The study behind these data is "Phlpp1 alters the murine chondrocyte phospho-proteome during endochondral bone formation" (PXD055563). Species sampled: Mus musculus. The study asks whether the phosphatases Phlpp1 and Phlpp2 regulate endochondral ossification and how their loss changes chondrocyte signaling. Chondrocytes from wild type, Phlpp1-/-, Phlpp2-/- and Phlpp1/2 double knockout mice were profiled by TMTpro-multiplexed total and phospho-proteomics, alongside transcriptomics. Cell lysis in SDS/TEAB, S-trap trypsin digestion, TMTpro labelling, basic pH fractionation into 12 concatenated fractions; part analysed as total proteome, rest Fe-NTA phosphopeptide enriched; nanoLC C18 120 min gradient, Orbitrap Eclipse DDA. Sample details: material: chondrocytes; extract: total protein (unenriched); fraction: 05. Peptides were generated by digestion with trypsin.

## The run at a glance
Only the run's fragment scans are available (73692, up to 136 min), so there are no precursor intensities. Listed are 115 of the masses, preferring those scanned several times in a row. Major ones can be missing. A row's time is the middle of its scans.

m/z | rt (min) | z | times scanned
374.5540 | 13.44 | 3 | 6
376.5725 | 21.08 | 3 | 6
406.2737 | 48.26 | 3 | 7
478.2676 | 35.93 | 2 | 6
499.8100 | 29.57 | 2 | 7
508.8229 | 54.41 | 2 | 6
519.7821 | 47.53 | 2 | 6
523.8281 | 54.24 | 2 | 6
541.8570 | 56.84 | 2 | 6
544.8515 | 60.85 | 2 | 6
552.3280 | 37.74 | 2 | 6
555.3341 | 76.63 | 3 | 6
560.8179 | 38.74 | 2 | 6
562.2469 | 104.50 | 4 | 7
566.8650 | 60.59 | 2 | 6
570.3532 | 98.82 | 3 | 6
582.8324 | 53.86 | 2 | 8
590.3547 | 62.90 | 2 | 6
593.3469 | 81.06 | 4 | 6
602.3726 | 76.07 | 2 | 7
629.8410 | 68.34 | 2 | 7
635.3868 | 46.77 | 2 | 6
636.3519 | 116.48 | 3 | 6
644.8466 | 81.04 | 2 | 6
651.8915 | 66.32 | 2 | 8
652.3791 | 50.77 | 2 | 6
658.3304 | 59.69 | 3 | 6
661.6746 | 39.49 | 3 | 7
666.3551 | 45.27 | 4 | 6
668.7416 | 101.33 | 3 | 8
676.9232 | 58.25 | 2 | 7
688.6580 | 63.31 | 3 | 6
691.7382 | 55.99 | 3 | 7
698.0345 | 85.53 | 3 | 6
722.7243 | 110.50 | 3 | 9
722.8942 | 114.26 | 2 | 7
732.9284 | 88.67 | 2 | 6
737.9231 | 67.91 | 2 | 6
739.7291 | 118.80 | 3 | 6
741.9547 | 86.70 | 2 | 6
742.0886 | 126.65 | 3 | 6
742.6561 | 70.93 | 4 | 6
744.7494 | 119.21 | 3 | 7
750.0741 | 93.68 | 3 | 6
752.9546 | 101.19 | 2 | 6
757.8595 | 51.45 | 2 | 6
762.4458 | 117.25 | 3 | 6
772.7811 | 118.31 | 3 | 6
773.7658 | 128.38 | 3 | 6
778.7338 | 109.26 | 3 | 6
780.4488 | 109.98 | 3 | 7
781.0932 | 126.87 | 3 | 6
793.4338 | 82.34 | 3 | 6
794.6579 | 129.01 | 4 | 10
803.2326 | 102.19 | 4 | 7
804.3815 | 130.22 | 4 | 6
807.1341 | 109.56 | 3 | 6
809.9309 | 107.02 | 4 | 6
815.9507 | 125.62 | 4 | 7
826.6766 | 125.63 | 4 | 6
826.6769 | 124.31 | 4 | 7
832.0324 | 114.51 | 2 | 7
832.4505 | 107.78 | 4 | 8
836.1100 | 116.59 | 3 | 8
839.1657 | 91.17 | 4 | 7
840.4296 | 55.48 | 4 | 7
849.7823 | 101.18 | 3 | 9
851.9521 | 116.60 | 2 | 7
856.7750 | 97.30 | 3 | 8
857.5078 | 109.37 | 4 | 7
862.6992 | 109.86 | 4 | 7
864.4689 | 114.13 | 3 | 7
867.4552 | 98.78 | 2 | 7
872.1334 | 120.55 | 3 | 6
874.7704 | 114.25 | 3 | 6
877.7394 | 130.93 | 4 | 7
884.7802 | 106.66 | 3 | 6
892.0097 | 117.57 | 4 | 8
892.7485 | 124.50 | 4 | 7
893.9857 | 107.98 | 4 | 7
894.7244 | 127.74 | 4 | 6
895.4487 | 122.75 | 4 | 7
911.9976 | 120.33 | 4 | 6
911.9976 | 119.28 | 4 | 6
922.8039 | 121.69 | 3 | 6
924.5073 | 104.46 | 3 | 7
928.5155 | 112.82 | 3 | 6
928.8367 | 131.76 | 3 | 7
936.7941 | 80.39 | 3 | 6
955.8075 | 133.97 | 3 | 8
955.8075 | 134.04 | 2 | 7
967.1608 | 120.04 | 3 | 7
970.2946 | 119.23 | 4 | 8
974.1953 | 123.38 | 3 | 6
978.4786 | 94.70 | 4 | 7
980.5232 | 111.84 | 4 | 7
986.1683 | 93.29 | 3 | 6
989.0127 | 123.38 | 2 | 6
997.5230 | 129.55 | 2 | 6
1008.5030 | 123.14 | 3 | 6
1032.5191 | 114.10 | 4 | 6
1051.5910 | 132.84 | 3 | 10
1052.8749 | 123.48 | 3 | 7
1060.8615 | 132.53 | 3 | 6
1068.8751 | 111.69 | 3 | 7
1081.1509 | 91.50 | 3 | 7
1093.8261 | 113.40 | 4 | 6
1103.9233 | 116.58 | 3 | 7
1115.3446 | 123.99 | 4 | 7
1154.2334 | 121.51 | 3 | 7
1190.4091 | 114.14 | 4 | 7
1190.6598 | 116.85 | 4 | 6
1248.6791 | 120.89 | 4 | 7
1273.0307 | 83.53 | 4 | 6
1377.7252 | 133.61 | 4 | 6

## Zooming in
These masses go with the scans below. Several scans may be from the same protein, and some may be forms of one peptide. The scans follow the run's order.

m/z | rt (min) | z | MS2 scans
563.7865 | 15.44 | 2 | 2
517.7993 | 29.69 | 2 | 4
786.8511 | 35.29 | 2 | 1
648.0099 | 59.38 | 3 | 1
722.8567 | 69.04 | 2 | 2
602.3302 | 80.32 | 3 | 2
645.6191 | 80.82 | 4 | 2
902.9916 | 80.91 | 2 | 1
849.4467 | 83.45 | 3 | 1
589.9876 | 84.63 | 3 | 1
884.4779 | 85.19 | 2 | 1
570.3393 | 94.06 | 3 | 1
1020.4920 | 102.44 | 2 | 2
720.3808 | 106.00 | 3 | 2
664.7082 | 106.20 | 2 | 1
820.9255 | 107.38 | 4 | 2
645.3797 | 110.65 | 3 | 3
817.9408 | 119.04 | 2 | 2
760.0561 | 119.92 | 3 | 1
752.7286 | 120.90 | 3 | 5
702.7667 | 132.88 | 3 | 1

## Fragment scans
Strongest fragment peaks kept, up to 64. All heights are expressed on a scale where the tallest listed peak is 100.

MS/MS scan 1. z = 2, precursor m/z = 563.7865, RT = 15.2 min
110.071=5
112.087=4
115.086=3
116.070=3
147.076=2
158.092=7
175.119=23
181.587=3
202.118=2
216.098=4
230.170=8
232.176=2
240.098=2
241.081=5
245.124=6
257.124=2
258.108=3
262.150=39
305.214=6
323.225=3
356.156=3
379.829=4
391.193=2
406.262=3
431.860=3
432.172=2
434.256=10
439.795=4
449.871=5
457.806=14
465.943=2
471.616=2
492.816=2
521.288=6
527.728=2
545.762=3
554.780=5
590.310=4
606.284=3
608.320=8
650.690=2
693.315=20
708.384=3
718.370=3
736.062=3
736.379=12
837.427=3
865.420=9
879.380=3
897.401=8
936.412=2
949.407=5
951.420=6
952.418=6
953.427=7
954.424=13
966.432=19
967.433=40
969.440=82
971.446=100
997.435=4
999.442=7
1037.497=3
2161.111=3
Annotation:
175.119: y_1
262.150: y_2
391.193: y_3
606.284: y_5
693.315: y_6
434.256: b_1
521.288: b_2
608.320: b_3
736.379: b_4
865.420: b_5
158.092: y_1-NH3
245.124: y_2-NH3
590.310: b_3-H2O
718.370: b_4-H2O
406.262: a_1
708.384: a_4
837.427: a_5
554.780: prec-H2O^2+
432.172: internal SSQE
112.087: imm(R-NH3)
305.214: intact tag
Proposed sequence: (+304.21)-ESSQESR, almost certain
Protein: Potassium channel tetramerisation domain containing 14 (Kctd14, A0A0U1RNG7)

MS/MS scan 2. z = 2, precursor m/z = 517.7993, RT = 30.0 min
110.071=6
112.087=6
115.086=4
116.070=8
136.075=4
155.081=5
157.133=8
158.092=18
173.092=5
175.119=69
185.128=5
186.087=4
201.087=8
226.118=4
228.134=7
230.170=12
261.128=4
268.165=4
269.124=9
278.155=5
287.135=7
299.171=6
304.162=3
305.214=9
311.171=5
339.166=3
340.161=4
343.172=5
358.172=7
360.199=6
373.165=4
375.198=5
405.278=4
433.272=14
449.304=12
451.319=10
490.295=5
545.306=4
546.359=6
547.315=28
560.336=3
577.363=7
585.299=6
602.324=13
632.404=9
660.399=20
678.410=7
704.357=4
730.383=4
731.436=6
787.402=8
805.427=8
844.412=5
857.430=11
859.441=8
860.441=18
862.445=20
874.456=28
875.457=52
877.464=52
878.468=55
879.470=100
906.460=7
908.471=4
Annotation:
175.119: y_1
304.162: y_2
375.198: y_3
545.306: y_5
602.324: y_6
433.272: b_1
490.295: b_2
547.315: b_3
660.399: b_4
731.436: b_5
158.092: y_1-NH3
287.135: y_2-NH3
358.172: y_3-NH3
585.299: y_6-NH3
405.278: a_1
632.404: a_4
228.134: internal GGL
299.171: internal GGLA
112.087: imm(R-NH3)
305.214: intact tag
Proposed sequence: (+304.21)-QGGLAER, almost certain
Protein: Caveolae-associated protein 3 (Cavin3, Q91VJ2)

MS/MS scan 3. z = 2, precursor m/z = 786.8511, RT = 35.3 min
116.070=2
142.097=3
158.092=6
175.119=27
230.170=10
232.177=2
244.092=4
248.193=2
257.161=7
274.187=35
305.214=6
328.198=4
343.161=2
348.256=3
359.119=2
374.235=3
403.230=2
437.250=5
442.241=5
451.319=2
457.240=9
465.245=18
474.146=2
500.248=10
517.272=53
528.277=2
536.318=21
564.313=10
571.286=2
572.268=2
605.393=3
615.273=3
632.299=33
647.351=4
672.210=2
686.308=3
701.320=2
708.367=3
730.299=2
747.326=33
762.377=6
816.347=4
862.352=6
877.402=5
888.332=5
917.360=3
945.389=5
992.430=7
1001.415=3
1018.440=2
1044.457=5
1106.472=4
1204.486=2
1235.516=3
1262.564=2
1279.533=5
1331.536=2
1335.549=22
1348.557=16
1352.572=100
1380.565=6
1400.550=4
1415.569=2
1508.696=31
Annotation:
175.119: y_1
274.187: y_2
403.230: y_3
517.272: y_4
632.299: y_5
747.326: y_6
862.352: y_7
465.245: b_1
564.313: b_2
158.092: y_1-NH3
257.161: y_2-NH3
500.248: y_4-NH3
615.273: y_5-NH3
730.299: y_6-NH3
945.389: y_8-CH4SO
1044.457: y_9-CH4SO
647.351: b_3-CH4SO
762.377: b_4-CH4SO
877.402: b_5-CH4SO
992.430: b_6-CH4SO
1106.472: b_7-CH4SO
1235.516: b_8-CH4SO
1380.565: b_9-H2O
437.250: a_1
536.318: a_2
244.092: internal NE
343.161: internal NEV
359.119: internal DNE
474.146: internal DDNE
305.214: intact tag
Proposed sequence: (+304.21)-C(+57.02)VM(+15.99)DDDNEVR, almost certain
Protein: Coatomer subunit gamma-1 (Copg1, Q9QZE5)

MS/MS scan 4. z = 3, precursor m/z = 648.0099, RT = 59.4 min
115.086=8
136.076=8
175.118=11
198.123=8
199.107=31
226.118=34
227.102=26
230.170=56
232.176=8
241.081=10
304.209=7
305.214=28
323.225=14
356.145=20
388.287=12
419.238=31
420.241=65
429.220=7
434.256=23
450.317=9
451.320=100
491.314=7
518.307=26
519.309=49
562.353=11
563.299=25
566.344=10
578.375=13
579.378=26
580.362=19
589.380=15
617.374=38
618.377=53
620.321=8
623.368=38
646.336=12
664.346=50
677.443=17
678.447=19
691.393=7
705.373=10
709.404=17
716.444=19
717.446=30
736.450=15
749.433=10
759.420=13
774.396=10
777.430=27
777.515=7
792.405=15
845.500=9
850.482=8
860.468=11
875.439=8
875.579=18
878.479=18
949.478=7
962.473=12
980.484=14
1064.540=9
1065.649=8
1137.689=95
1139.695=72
Annotation:
451.320: y_1
580.362: y_2
709.404: y_3
1064.540: y_6
434.256: b_1
563.299: b_2
664.346: b_3
777.430: b_4
878.479: b_5
562.353: y_2-H2O
691.393: y_3-H2O
949.478: y_5-H2O
646.336: b_3-H2O
759.420: b_4-H2O
860.468: b_5-H2O
749.433: a_4
850.482: a_5
356.145: internal PEE
305.214: intact tag
Proposed sequence: (+304.21)-EETLTPEEEEK(+304.21), almost certain
Protein: Protein FosB (Fosb, P13346)
Probable second peptide in the scan: (+304.21)-DVEGSTSPQIGDK(+304.21)/3 at m/z 647.69, with b_2 519.309, y_2 566.344, y_3 623.368, b_4 705.373, y_4 736.450, b_5 792.405, b_7 980.484

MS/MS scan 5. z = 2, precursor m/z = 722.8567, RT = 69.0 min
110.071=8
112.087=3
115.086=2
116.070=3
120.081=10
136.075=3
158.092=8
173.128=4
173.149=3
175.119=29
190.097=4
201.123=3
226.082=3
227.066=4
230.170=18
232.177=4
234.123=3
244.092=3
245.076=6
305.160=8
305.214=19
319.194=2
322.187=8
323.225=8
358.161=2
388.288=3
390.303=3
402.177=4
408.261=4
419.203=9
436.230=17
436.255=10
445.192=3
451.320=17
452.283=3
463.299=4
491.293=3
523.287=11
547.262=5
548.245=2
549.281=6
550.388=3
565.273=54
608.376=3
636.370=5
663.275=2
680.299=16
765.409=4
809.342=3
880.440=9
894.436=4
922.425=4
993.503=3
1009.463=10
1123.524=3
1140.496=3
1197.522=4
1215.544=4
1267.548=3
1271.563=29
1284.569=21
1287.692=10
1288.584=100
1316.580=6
Annotation:
175.119: y_1
322.187: y_2
436.230: y_3
565.273: y_4
680.299: y_5
809.342: y_6
922.425: y_7
1009.463: y_8
436.255: b_1
523.287: b_2
636.370: b_3
765.409: b_4
880.440: b_5
1123.524: b_7
158.092: y_1-NH3
305.160: y_2-NH3
419.203: y_3-NH3
547.262: y_4-H2O
548.245: y_4-NH3
663.275: y_5-NH3
408.261: a_1
608.376: a_3
173.128: internal SI-CO
201.123: internal SI
226.082: internal EN-H2O
227.066: internal ED-H2O
244.092: internal EN
245.076: internal ED
358.161: internal IED
445.192: internal SIED
112.087: imm(R-NH3)
120.081: imm(F)
305.214: intact tag
Proposed sequence: (+304.21)-MSIEDENFR, almost certain
Protein: Zinc finger CCCH domain-containing protein 14 (Zc3h14, Q8BJ05)

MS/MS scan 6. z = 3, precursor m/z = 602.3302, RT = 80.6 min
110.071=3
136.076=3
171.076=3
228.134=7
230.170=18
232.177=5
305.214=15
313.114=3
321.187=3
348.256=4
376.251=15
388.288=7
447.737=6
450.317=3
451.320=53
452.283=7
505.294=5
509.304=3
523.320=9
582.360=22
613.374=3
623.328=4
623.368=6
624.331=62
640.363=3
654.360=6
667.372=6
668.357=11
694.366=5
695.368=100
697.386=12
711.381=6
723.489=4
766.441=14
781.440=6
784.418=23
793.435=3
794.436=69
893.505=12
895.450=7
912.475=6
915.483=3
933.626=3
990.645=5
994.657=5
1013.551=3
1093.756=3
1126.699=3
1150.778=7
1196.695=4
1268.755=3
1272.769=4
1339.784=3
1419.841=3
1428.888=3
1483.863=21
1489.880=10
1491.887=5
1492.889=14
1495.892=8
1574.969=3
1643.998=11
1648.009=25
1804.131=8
Annotation:
451.320: y_1
582.360: y_2
697.386: y_3
784.418: y_4
912.475: y_5
452.283: b_1
509.304: b_2
624.331: b_3
695.368: b_4
794.436: b_5
893.505: b_6
895.450: y_5-NH3
447.737: y_5-H2O^2+
667.372: a_4
766.441: a_5
228.134: internal VQ
305.214: intact tag
Proposed sequence: (+304.21)-FGDAVVQSDMK(+304.21), almost certain
Protein: Heat shock 70 kDa protein 1A (Hspa1a, Q61696) (or a close relative)
Probable second peptide in the scan: (+304.21)-AFMGPLK(+304.21)K(+304.21)/3 at m/z 602.05, with b_2 523.320, b_3 654.360, b_4 711.381, y_4 1093.756, y_5 1150.778, y_7 1428.888

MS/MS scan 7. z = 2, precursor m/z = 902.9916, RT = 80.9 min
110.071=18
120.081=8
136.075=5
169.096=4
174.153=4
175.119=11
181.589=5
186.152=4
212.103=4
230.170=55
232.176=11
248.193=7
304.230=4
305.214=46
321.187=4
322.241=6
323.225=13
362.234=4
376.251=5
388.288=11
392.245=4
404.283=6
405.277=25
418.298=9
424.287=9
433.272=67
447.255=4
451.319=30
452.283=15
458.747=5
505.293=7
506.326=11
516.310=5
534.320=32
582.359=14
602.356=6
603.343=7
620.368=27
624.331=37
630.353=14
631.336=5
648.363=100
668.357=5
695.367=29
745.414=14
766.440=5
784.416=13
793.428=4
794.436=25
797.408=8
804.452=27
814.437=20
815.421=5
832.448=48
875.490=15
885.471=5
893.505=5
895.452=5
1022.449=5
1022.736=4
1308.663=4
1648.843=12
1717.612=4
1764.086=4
Same neutral mass as scan 6, at another charge and at about the same time. The peaks in common include that scan's b_1, b_3, b_4, b_5, b_6, y_1, y_2 and y_4.
Annotation:
451.319: y_1
582.359: y_2
784.416: y_4
452.283: b_1
624.331: b_3
695.367: b_4
794.436: b_5
893.505: b_6
895.452: y_5-NH3
875.490: b_6-H2O
424.287: a_1
766.440: a_5
120.081: imm(F)
305.214: intact tag
Proposed sequence: (+304.21)-FGDAVVQSDMK(+304.21), almost certain
Protein: Heat shock 70 kDa protein 1A (Hspa1a, Q61696) (or a close relative)

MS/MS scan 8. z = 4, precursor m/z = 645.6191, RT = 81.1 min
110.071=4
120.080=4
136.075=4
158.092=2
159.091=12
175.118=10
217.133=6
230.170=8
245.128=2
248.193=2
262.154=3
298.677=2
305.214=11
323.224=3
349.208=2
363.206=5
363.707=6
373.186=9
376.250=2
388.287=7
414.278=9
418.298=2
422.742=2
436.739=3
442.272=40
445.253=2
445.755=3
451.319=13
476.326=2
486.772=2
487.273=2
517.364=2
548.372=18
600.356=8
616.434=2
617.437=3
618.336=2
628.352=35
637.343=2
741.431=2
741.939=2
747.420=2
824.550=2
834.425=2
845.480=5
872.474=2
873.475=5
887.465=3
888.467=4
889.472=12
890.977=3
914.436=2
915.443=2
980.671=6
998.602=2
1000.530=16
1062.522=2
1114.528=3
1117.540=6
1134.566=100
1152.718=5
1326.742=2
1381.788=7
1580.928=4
Annotation:
451.319: y_1
548.372: y_2
980.671: y_3
1152.718: y_5
1381.788: y_7
442.272: b_1
628.352: b_2
363.206: b_3^2+
872.474: b_4
436.739: b_4^2+
1000.530: b_5
414.278: a_1
600.356: a_2
217.133: internal PF-CO
245.128: internal PF
373.186: internal PFQ
110.071: imm(H)
120.080: imm(F)
159.091: imm(W)
305.214: intact tag
Proposed sequence: (+304.21)-HWPFQVVNDGDK(+304.21)PK(+304.21), almost certain
Protein: Heat shock 70 kDa protein 1A (Hspa1a, Q61696) (or a close relative)

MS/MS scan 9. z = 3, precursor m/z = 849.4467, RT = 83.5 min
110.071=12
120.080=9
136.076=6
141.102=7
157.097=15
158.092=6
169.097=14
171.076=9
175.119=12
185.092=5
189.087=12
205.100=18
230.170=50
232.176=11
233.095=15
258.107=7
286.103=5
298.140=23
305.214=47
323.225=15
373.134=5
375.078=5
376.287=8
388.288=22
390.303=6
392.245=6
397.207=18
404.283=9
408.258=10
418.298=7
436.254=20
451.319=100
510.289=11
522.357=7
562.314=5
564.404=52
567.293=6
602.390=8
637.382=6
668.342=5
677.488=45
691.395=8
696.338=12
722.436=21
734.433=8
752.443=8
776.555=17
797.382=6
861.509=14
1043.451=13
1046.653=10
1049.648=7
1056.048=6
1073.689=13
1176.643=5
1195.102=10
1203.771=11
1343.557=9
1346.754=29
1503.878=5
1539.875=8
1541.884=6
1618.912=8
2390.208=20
Annotation:
451.319: y_1
722.436: y_4
1203.771: y_8
602.390: y_8^2+
1503.878: y_11
752.443: y_11^2+
1618.912: y_12
1056.048: y_16^2+
436.254: b_1
567.293: b_2
696.338: b_3
797.382: b_4
1043.451: b_6
1343.557: b_9
861.509: y_5-NH3
408.258: a_1
668.342: a_3
305.214: intact tag
Proposed sequence: (+304.21)-MMETMDQGDVIIRPSSK(+304.21), almost certain
Protein: Transcription elongation factor SPT6 (Supt6h, Q62383)

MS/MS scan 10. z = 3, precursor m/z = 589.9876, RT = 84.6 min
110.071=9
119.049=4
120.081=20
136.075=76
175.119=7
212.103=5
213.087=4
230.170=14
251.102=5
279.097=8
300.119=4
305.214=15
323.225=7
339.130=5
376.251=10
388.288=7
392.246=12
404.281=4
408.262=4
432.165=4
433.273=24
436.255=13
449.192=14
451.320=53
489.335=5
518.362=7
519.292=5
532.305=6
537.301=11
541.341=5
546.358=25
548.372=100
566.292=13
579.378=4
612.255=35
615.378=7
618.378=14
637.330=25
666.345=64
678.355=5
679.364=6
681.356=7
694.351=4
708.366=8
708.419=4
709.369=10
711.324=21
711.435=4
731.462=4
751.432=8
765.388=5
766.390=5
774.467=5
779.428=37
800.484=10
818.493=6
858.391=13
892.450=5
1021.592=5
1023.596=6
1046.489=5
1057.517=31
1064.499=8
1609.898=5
Annotation:
451.320: y_1
548.372: y_2
711.435: y_3
436.255: b_1
537.301: b_2
666.345: b_3
779.428: b_4
1057.517: b_6
519.292: b_2-H2O
408.262: a_1
751.432: a_4
251.102: internal YD-CO
279.097: internal YD
136.075: imm(Y)
305.214: intact tag
Proposed sequence: (+304.21)-MTELYDYPK(+304.21), almost certain
Protein: Prolyl endopeptidase (Prep, Q9QUR6)

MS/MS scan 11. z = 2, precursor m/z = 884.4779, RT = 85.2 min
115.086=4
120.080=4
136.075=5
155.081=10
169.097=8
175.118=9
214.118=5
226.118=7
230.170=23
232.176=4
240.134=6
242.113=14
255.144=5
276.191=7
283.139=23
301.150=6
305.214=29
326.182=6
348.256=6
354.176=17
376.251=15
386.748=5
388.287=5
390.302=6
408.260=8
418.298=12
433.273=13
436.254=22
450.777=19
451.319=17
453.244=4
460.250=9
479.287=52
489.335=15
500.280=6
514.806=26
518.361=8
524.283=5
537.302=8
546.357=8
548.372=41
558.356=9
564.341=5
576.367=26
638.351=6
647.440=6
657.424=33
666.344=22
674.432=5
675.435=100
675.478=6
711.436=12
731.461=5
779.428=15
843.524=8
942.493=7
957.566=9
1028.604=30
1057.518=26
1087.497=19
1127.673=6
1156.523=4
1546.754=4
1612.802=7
Same neutral mass as scan 10, at another charge. Shared peaks include scan 10's b_1, b_2, b_3, b_4, b_6, y_1, y_2 and y_3.
Annotation:
451.319: y_1
548.372: y_2
711.436: y_3
436.254: b_1
537.302: b_2
666.344: b_3
779.428: b_4
942.493: b_5
1057.518: b_6
408.260: a_1
638.351: a_3
136.075: imm(Y)
305.214: intact tag
Proposed sequence: (+304.21)-MTELYDYPK(+304.21), almost certain
Protein: Prolyl endopeptidase (Prep, Q9QUR6)

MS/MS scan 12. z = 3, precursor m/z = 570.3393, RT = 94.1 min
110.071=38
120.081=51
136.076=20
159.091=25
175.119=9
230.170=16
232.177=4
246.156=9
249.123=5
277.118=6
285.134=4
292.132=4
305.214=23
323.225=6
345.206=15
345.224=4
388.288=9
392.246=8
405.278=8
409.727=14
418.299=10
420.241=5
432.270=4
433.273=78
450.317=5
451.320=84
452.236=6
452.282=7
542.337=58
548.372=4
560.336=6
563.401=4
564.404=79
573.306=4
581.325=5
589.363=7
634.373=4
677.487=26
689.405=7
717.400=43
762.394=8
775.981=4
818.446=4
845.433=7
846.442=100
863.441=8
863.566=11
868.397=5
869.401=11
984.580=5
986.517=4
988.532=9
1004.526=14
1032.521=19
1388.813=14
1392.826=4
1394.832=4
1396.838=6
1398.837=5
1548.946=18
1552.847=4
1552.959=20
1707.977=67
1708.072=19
Annotation:
451.320: y_1
564.404: y_2
677.487: y_3
863.566: y_4
433.273: b_1
717.400: b_3
846.442: b_4
1032.521: b_5
573.306: b_6^2+
405.278: a_1
542.337: a_2
689.405: a_3
818.446: a_4
1004.526: a_5
249.123: internal FE-CO
277.118: internal FE
285.134: internal HF
110.071: imm(H)
120.081: imm(F)
159.091: imm(W)
305.214: intact tag
Proposed sequence: (+304.21)-QHFEWLLK(+304.21), almost certain
Protein: Prolyl endopeptidase (Prep, Q9QUR6)

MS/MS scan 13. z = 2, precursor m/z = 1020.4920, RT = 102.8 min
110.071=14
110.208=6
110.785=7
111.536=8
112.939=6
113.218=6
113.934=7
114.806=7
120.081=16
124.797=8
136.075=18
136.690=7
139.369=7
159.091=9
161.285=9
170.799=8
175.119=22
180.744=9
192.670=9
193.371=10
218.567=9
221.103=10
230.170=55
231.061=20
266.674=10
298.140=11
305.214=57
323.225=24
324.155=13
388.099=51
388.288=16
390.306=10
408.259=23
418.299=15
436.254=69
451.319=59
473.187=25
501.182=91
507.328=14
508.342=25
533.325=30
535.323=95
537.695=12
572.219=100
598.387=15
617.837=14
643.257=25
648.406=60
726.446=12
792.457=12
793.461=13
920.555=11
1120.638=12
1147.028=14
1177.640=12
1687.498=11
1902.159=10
Annotation: none made
Proposed sequence: no confident match

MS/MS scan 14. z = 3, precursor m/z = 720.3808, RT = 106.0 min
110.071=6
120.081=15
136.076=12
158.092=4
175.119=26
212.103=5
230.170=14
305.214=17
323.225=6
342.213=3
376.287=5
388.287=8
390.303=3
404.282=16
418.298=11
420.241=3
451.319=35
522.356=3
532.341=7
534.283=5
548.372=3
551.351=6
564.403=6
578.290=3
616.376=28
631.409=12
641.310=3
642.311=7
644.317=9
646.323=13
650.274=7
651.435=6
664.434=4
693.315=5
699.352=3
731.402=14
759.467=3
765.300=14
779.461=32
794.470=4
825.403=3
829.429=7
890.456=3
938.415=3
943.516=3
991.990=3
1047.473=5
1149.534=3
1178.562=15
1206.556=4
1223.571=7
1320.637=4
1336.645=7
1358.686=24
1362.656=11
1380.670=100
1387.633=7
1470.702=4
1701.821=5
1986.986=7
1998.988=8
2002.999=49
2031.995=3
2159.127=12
Annotation:
175.119: y_1
616.376: y_6
731.402: y_7
642.311: y_12^2+
1380.670: y_13
404.282: b_1
551.351: b_2
664.434: b_3
779.461: b_4
1701.821: b_13
158.092: y_1-NH3
342.213: y_3-NH3
938.415: y_9-NH3
1362.656: y_13-H2O
376.287: a_1
2159.127: prec
212.103: internal PN
650.274: internal PNTLSD(+21.98)
120.081: imm(F)
305.214: intact tag
Proposed sequence: (+304.21)-VFLDPNTLSDDGTVALR + a sodium ion in place of a proton (+21.982 Da) (site open), highly likely
Protein: Prolyl endopeptidase (Prep, Q9QUR6)

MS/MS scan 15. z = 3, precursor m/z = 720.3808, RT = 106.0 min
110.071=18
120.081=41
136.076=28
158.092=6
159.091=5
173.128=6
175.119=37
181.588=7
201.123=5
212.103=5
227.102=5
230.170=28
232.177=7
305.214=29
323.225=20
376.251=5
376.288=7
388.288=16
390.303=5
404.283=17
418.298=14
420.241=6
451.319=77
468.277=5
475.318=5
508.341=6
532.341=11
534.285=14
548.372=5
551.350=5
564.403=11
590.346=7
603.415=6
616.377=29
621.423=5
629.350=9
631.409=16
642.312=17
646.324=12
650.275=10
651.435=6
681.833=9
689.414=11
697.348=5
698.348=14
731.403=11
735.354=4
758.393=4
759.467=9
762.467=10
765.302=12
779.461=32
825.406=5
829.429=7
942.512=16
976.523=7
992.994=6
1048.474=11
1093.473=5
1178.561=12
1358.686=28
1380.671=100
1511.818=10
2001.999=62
Annotation:
175.119: y_1
616.377: y_6
731.403: y_7
642.312: y_12^2+
1380.671: y_13
404.283: b_1
551.350: b_2
779.461: b_4
158.092: y_1-NH3
681.833: y_13-H2O^2+
376.288: a_1
650.275: internal PNTLSD(+21.98)
120.081: imm(F)
305.214: intact tag
Proposed sequence: (+304.21)-VFLDPNTLSDDGTVALR with a sodium ion in place of a proton (+21.982 Da) (unlocalised), about even
Protein: Prolyl endopeptidase (Prep, Q9QUR6), if the peptide is right

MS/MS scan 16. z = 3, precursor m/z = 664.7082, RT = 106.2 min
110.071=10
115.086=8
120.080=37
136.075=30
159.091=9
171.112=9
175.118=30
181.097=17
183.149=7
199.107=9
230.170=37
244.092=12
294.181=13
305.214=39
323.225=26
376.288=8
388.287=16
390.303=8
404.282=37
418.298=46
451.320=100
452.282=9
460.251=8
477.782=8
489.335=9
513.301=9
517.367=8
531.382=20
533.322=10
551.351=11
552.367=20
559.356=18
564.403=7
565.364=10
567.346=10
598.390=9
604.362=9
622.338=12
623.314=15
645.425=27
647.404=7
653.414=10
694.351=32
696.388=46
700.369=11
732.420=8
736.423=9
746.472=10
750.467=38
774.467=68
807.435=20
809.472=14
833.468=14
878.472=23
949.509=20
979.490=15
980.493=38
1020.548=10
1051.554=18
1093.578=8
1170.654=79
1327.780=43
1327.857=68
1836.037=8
Annotation:
175.118: y_1
460.251: y_4
623.314: y_5
694.351: y_6
807.435: y_7
878.472: y_8
949.509: y_9
1020.548: y_10
418.298: b_1
531.382: b_2
645.425: b_3
774.467: b_4
390.303: a_1
746.472: a_4
136.075: imm(Y)
305.214: intact tag
Proposed sequence: (+304.21)-IINEPTAAAIAYGLDR, almost certain
Protein: Heat shock 70 kDa protein 1A (Hspa1a, Q61696) (or a close relative)

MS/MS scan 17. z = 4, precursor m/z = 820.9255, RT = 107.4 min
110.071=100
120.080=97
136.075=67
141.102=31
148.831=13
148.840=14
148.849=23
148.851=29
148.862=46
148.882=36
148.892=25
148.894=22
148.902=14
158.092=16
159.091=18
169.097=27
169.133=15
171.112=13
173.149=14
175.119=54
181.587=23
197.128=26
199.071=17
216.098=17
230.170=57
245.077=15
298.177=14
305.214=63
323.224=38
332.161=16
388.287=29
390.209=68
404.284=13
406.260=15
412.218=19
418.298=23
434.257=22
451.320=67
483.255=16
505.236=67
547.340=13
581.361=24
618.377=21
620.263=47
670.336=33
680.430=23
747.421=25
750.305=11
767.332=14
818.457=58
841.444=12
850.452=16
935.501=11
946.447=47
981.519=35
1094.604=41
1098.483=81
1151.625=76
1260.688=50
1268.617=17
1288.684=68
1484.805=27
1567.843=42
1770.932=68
Annotation:
175.119: y_1
390.209: y_3
505.236: y_4
620.263: y_5
767.332: y_6
1098.483: y_9
434.257: b_1
547.340: b_2
618.377: b_3
747.421: b_4
818.457: b_5
981.519: b_6
1094.604: b_7
1151.625: b_8
1288.684: b_9
1484.805: b_11
850.452: b_13^2+
1770.932: b_14
935.501: b_15^2+
158.092: y_1-NH3
750.305: y_6-NH3
1567.843: b_12-H2O
841.444: b_13-H2O^2+
406.260: a_1
1260.688: a_9
141.102: internal PA-CO
169.097: internal PA
169.133: internal PV-CO
171.112: internal LG
197.128: internal PV
216.098: internal TN
298.177: internal PVT
332.161: internal PAY
412.218: internal PVTN
483.255: internal PVTNA
110.071: imm(H)
120.080: imm(F)
136.075: imm(Y)
305.214: intact tag
Proposed sequence: (+304.21)-EIAEAYLGHPVTNAVITVPAYFN(+0.98)DSQR, almost certain
Protein: Heat shock 70 kDa protein 1A (Hspa1a, Q61696) (or a close relative)

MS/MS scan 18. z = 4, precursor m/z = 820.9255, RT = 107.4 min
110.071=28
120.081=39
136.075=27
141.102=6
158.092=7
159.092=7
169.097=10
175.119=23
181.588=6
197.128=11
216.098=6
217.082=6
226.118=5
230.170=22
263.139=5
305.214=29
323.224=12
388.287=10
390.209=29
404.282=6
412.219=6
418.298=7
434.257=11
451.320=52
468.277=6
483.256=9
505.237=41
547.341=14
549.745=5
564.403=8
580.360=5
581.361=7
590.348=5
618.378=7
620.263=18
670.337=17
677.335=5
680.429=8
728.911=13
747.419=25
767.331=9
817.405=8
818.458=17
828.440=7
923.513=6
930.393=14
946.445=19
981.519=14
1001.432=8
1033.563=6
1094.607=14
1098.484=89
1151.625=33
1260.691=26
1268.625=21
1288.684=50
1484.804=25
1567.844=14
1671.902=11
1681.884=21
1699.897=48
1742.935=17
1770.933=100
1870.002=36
Same precursor as scan 17 and at about the same time. Shared peaks include that scan's b_11, b_14, y_1, y_3, y_4, y_5, y_6 and y_9.
Annotation:
175.119: y_1
390.209: y_3
505.237: y_4
620.263: y_5
767.331: y_6
930.393: y_7
1001.432: y_8
1098.484: y_9
549.745: y_9^2+
434.257: b_1
547.341: b_2
618.378: b_3
747.419: b_4
818.458: b_5
981.519: b_6
1094.607: b_7
1151.625: b_8
1288.684: b_9
1484.804: b_11
1699.897: b_13
1770.933: b_14
1870.002: b_15
158.092: y_1-NH3
1567.844: b_12-H2O
1681.884: b_13-H2O
1033.563: b_17-H2O^2+
1260.691: a_9
1671.902: a_13
1742.935: a_14
141.102: internal PA-CO
169.097: internal PA
197.128: internal PV
216.098: internal TN
412.219: internal PVTN
483.256: internal PVTNA
110.071: imm(H)
120.081: imm(F)
136.075: imm(Y)
305.214: intact tag
Proposed sequence: (+304.21)-EIAEAYLGHPVTNAVITVPAYFN(+0.98)DSQR, almost certain
Protein: Heat shock 70 kDa protein 1A (Hspa1a, Q61696) (or a close relative)

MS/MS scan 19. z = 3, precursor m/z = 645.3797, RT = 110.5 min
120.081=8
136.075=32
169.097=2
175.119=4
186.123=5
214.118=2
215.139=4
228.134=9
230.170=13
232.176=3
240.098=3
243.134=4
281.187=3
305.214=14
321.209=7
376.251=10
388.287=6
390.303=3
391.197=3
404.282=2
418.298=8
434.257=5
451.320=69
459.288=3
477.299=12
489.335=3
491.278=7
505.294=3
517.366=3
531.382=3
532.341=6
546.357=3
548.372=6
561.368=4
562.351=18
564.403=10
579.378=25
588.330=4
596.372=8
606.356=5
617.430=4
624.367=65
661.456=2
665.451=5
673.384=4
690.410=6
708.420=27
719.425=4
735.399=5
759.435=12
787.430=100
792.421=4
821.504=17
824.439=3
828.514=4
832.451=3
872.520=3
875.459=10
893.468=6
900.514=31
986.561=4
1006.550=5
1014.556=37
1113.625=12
Annotation:
451.320: y_1
579.378: y_2
708.420: y_3
821.504: y_4
376.251: b_1
477.299: b_2
624.367: b_3
787.430: b_4
900.514: b_5
1014.556: b_6
1113.625: b_7
561.368: y_2-H2O
562.351: y_2-NH3
690.410: y_3-H2O
459.288: b_2-H2O
606.356: b_3-H2O
596.372: a_3
759.435: a_4
872.520: a_5
986.561: a_6
186.123: internal NV-CO
214.118: internal NV
215.139: internal LE-CO
228.134: internal LN
243.134: internal LE
391.197: internal YLN
120.081: imm(F)
136.075: imm(Y)
305.214: intact tag
Proposed sequence: (+304.21)-ATFYLNVLEQK(+304.21), almost certain
Protein: Coatomer subunit gamma-1 (Copg1, Q9QZE5)

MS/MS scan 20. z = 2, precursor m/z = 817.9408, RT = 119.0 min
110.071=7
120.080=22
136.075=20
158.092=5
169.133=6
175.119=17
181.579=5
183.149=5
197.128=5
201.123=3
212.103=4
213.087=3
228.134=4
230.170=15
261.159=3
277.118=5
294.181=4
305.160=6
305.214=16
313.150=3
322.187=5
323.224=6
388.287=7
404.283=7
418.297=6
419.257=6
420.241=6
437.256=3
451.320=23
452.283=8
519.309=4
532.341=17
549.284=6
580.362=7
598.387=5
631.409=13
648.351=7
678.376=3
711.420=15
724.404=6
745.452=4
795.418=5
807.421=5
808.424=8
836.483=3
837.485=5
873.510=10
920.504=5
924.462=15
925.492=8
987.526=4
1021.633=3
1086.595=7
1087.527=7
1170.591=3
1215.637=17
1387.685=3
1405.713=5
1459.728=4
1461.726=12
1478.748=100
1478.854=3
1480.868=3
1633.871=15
Annotation:
175.119: y_1
322.187: y_2
711.420: y_5
987.526: y_7
1086.595: y_8
1215.637: y_9
420.241: b_1
549.284: b_2
648.351: b_3
795.418: b_4
924.462: b_5
1087.527: b_6
158.092: y_1-NH3
305.160: y_2-NH3
120.080: imm(F)
136.075: imm(Y)
305.214: intact tag
Proposed sequence: (+304.21)-DEVFEYIIFR, almost certain
Protein: Protein LSM14 homolog A (Lsm14a, Q8K2F8)

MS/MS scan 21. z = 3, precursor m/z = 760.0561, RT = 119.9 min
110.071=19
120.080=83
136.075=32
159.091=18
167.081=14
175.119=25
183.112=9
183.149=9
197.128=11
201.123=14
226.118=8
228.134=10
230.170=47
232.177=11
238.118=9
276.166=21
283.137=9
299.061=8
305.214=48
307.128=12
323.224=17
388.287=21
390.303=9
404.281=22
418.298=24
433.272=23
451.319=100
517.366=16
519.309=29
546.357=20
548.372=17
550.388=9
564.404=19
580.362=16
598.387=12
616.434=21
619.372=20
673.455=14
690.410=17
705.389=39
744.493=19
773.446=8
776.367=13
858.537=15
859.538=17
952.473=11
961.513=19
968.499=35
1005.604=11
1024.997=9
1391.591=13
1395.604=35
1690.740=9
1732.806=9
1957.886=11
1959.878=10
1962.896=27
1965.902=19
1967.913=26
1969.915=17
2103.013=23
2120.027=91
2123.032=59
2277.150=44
Annotation: none made
Proposed sequence: not identified

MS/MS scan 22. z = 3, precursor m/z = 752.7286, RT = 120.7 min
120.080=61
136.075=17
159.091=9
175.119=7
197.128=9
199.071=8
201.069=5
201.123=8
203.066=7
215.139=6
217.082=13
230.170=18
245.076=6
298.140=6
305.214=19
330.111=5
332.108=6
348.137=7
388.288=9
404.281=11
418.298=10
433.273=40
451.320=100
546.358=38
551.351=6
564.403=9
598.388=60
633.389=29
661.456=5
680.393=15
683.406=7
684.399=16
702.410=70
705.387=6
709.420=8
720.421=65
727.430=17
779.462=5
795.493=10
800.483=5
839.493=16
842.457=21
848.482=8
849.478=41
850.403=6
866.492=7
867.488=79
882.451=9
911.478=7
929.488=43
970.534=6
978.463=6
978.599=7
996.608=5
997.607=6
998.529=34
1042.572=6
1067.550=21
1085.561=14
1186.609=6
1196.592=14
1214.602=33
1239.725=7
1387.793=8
Annotation:
451.320: y_1
598.388: y_2
727.430: y_3
842.457: y_4
929.488: y_5
1042.572: y_6
433.273: b_1
546.358: b_2
633.389: b_3
720.421: b_4
867.488: b_5
998.529: b_6
1085.561: b_7
1214.602: b_8
709.420: y_3-H2O
911.478: y_5-H2O
702.410: b_4-H2O
849.478: b_5-H2O
1067.550: b_7-H2O
1196.592: b_8-H2O
839.493: a_5
970.534: a_6
1186.609: a_8
199.071: internal SE-H2O
201.123: internal IS
203.066: internal SD
217.082: internal SE
245.076: internal DE
332.108: internal SDE
120.080: imm(F)
305.214: intact tag
Proposed sequence: (+304.21)-QISSFMSEISDEFK(+304.21), almost certain
Protein: Coatomer subunit gamma-1 (Copg1, Q9QZE5)

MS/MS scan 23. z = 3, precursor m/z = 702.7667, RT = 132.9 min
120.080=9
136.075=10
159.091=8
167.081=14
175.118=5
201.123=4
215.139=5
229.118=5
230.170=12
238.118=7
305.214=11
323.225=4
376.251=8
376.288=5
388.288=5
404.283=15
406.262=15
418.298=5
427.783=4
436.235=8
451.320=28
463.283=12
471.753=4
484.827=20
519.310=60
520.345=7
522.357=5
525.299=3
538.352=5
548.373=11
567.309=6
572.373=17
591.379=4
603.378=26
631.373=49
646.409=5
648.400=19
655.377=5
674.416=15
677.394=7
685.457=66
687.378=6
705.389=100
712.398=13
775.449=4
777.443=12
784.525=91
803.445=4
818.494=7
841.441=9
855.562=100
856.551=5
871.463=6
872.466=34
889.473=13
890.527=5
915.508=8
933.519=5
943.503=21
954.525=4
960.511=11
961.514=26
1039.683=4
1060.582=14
Annotation:
451.320: y_1
655.377: y_3
712.398: y_4
841.441: y_5
954.525: y_6
376.251: b_1
572.373: b_3
685.457: b_4
784.525: b_5
855.562: b_6
1039.683: b_8
591.379: y_3-CH4SO
648.400: y_4-CH4SO
777.443: y_5-CH4SO
890.527: y_6-CH4SO
525.299: y_7-H2O^2+
305.214: intact tag
Proposed sequence: (+304.21)-APVLVALALIEGGM(+15.99)K(+304.21), almost certain
Protein: Protein tyrosine phosphatase type IVA 1 (Ptp4a1, Q63739)

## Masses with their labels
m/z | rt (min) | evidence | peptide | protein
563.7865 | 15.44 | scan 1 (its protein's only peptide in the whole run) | (+304.21)-ESSQESR | Kctd14 (rests on one peptide)
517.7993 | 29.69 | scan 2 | (+304.21)-QGGLAER | Cavin3
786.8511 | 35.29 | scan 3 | (+304.21)-C(+57.02)VM(+15.99)DDDNEVR | Copg1
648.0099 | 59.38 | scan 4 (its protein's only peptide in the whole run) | (+304.21)-EETLTPEEEEK(+304.21) | Fosb (rests on one peptide)
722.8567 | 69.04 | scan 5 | (+304.21)-MSIEDENFR | Zc3h14
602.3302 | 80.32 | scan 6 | (+304.21)-FGDAVVQSDMK(+304.21) | Hspa1a (or a close relative)
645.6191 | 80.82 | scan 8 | (+304.21)-HWPFQVVNDGDK(+304.21)PK(+304.21) | Hspa1a (or a close relative)
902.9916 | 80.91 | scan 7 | (+304.21)-FGDAVVQSDMK(+304.21) | Hspa1a (or a close relative)
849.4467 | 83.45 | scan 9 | (+304.21)-MMETMDQGDVIIRPSSK(+304.21) | Supt6h
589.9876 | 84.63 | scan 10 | (+304.21)-MTELYDYPK(+304.21) | Prep
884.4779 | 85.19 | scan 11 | (+304.21)-MTELYDYPK(+304.21) | Prep
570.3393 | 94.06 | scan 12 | (+304.21)-QHFEWLLK(+304.21) | Prep
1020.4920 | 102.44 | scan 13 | unknown | -
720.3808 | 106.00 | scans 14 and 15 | (+304.21)-VFLDPNTLSDDGTVALR with a sodium ion in place of a proton (+21.982 Da); the site is not settled | Prep
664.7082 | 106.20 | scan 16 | (+304.21)-IINEPTAAAIAYGLDR | Hspa1a (or a close relative)
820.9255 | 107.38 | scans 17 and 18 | (+304.21)-EIAEAYLGHPVTNAVITVPAYFN(+0.98)DSQR | Hspa1a (or a close relative)
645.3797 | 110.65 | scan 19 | (+304.21)-ATFYLNVLEQK(+304.21) | Copg1
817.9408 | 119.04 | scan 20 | (+304.21)-DEVFEYIIFR | Lsm14a
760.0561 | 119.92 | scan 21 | unknown | -
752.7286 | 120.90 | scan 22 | (+304.21)-QISSFMSEISDEFK(+304.21) | Copg1
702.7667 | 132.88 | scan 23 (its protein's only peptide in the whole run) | (+304.21)-APVLVALALIEGGM(+15.99)K(+304.21) | Ptp4a1 (rests on one peptide)

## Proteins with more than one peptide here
- Scans 3, 19 and 22: 3 peptides of Coatomer subunit gamma-1 (Copg1, Q9QZE5). These scans cover residues 363-376, 516-525 and 528-538 of its 874 residues.
- Scans 6, 7, 8, 16, 17 and 18: 4 peptides of Heat shock 70 kDa protein 1A (Hspa1a, Q61696). These scans cover residues 78-102, 129-155 and 172-187 of its 641 residues. Each could also come from a close relative.
- Scans 10, 11, 12 and 14: 3 peptides of Prolyl endopeptidase (Prep, Q9QUR6). These scans cover residues 67-75, 112-128 and 606-613 of its 710 residues. Scan 15 may belong here too.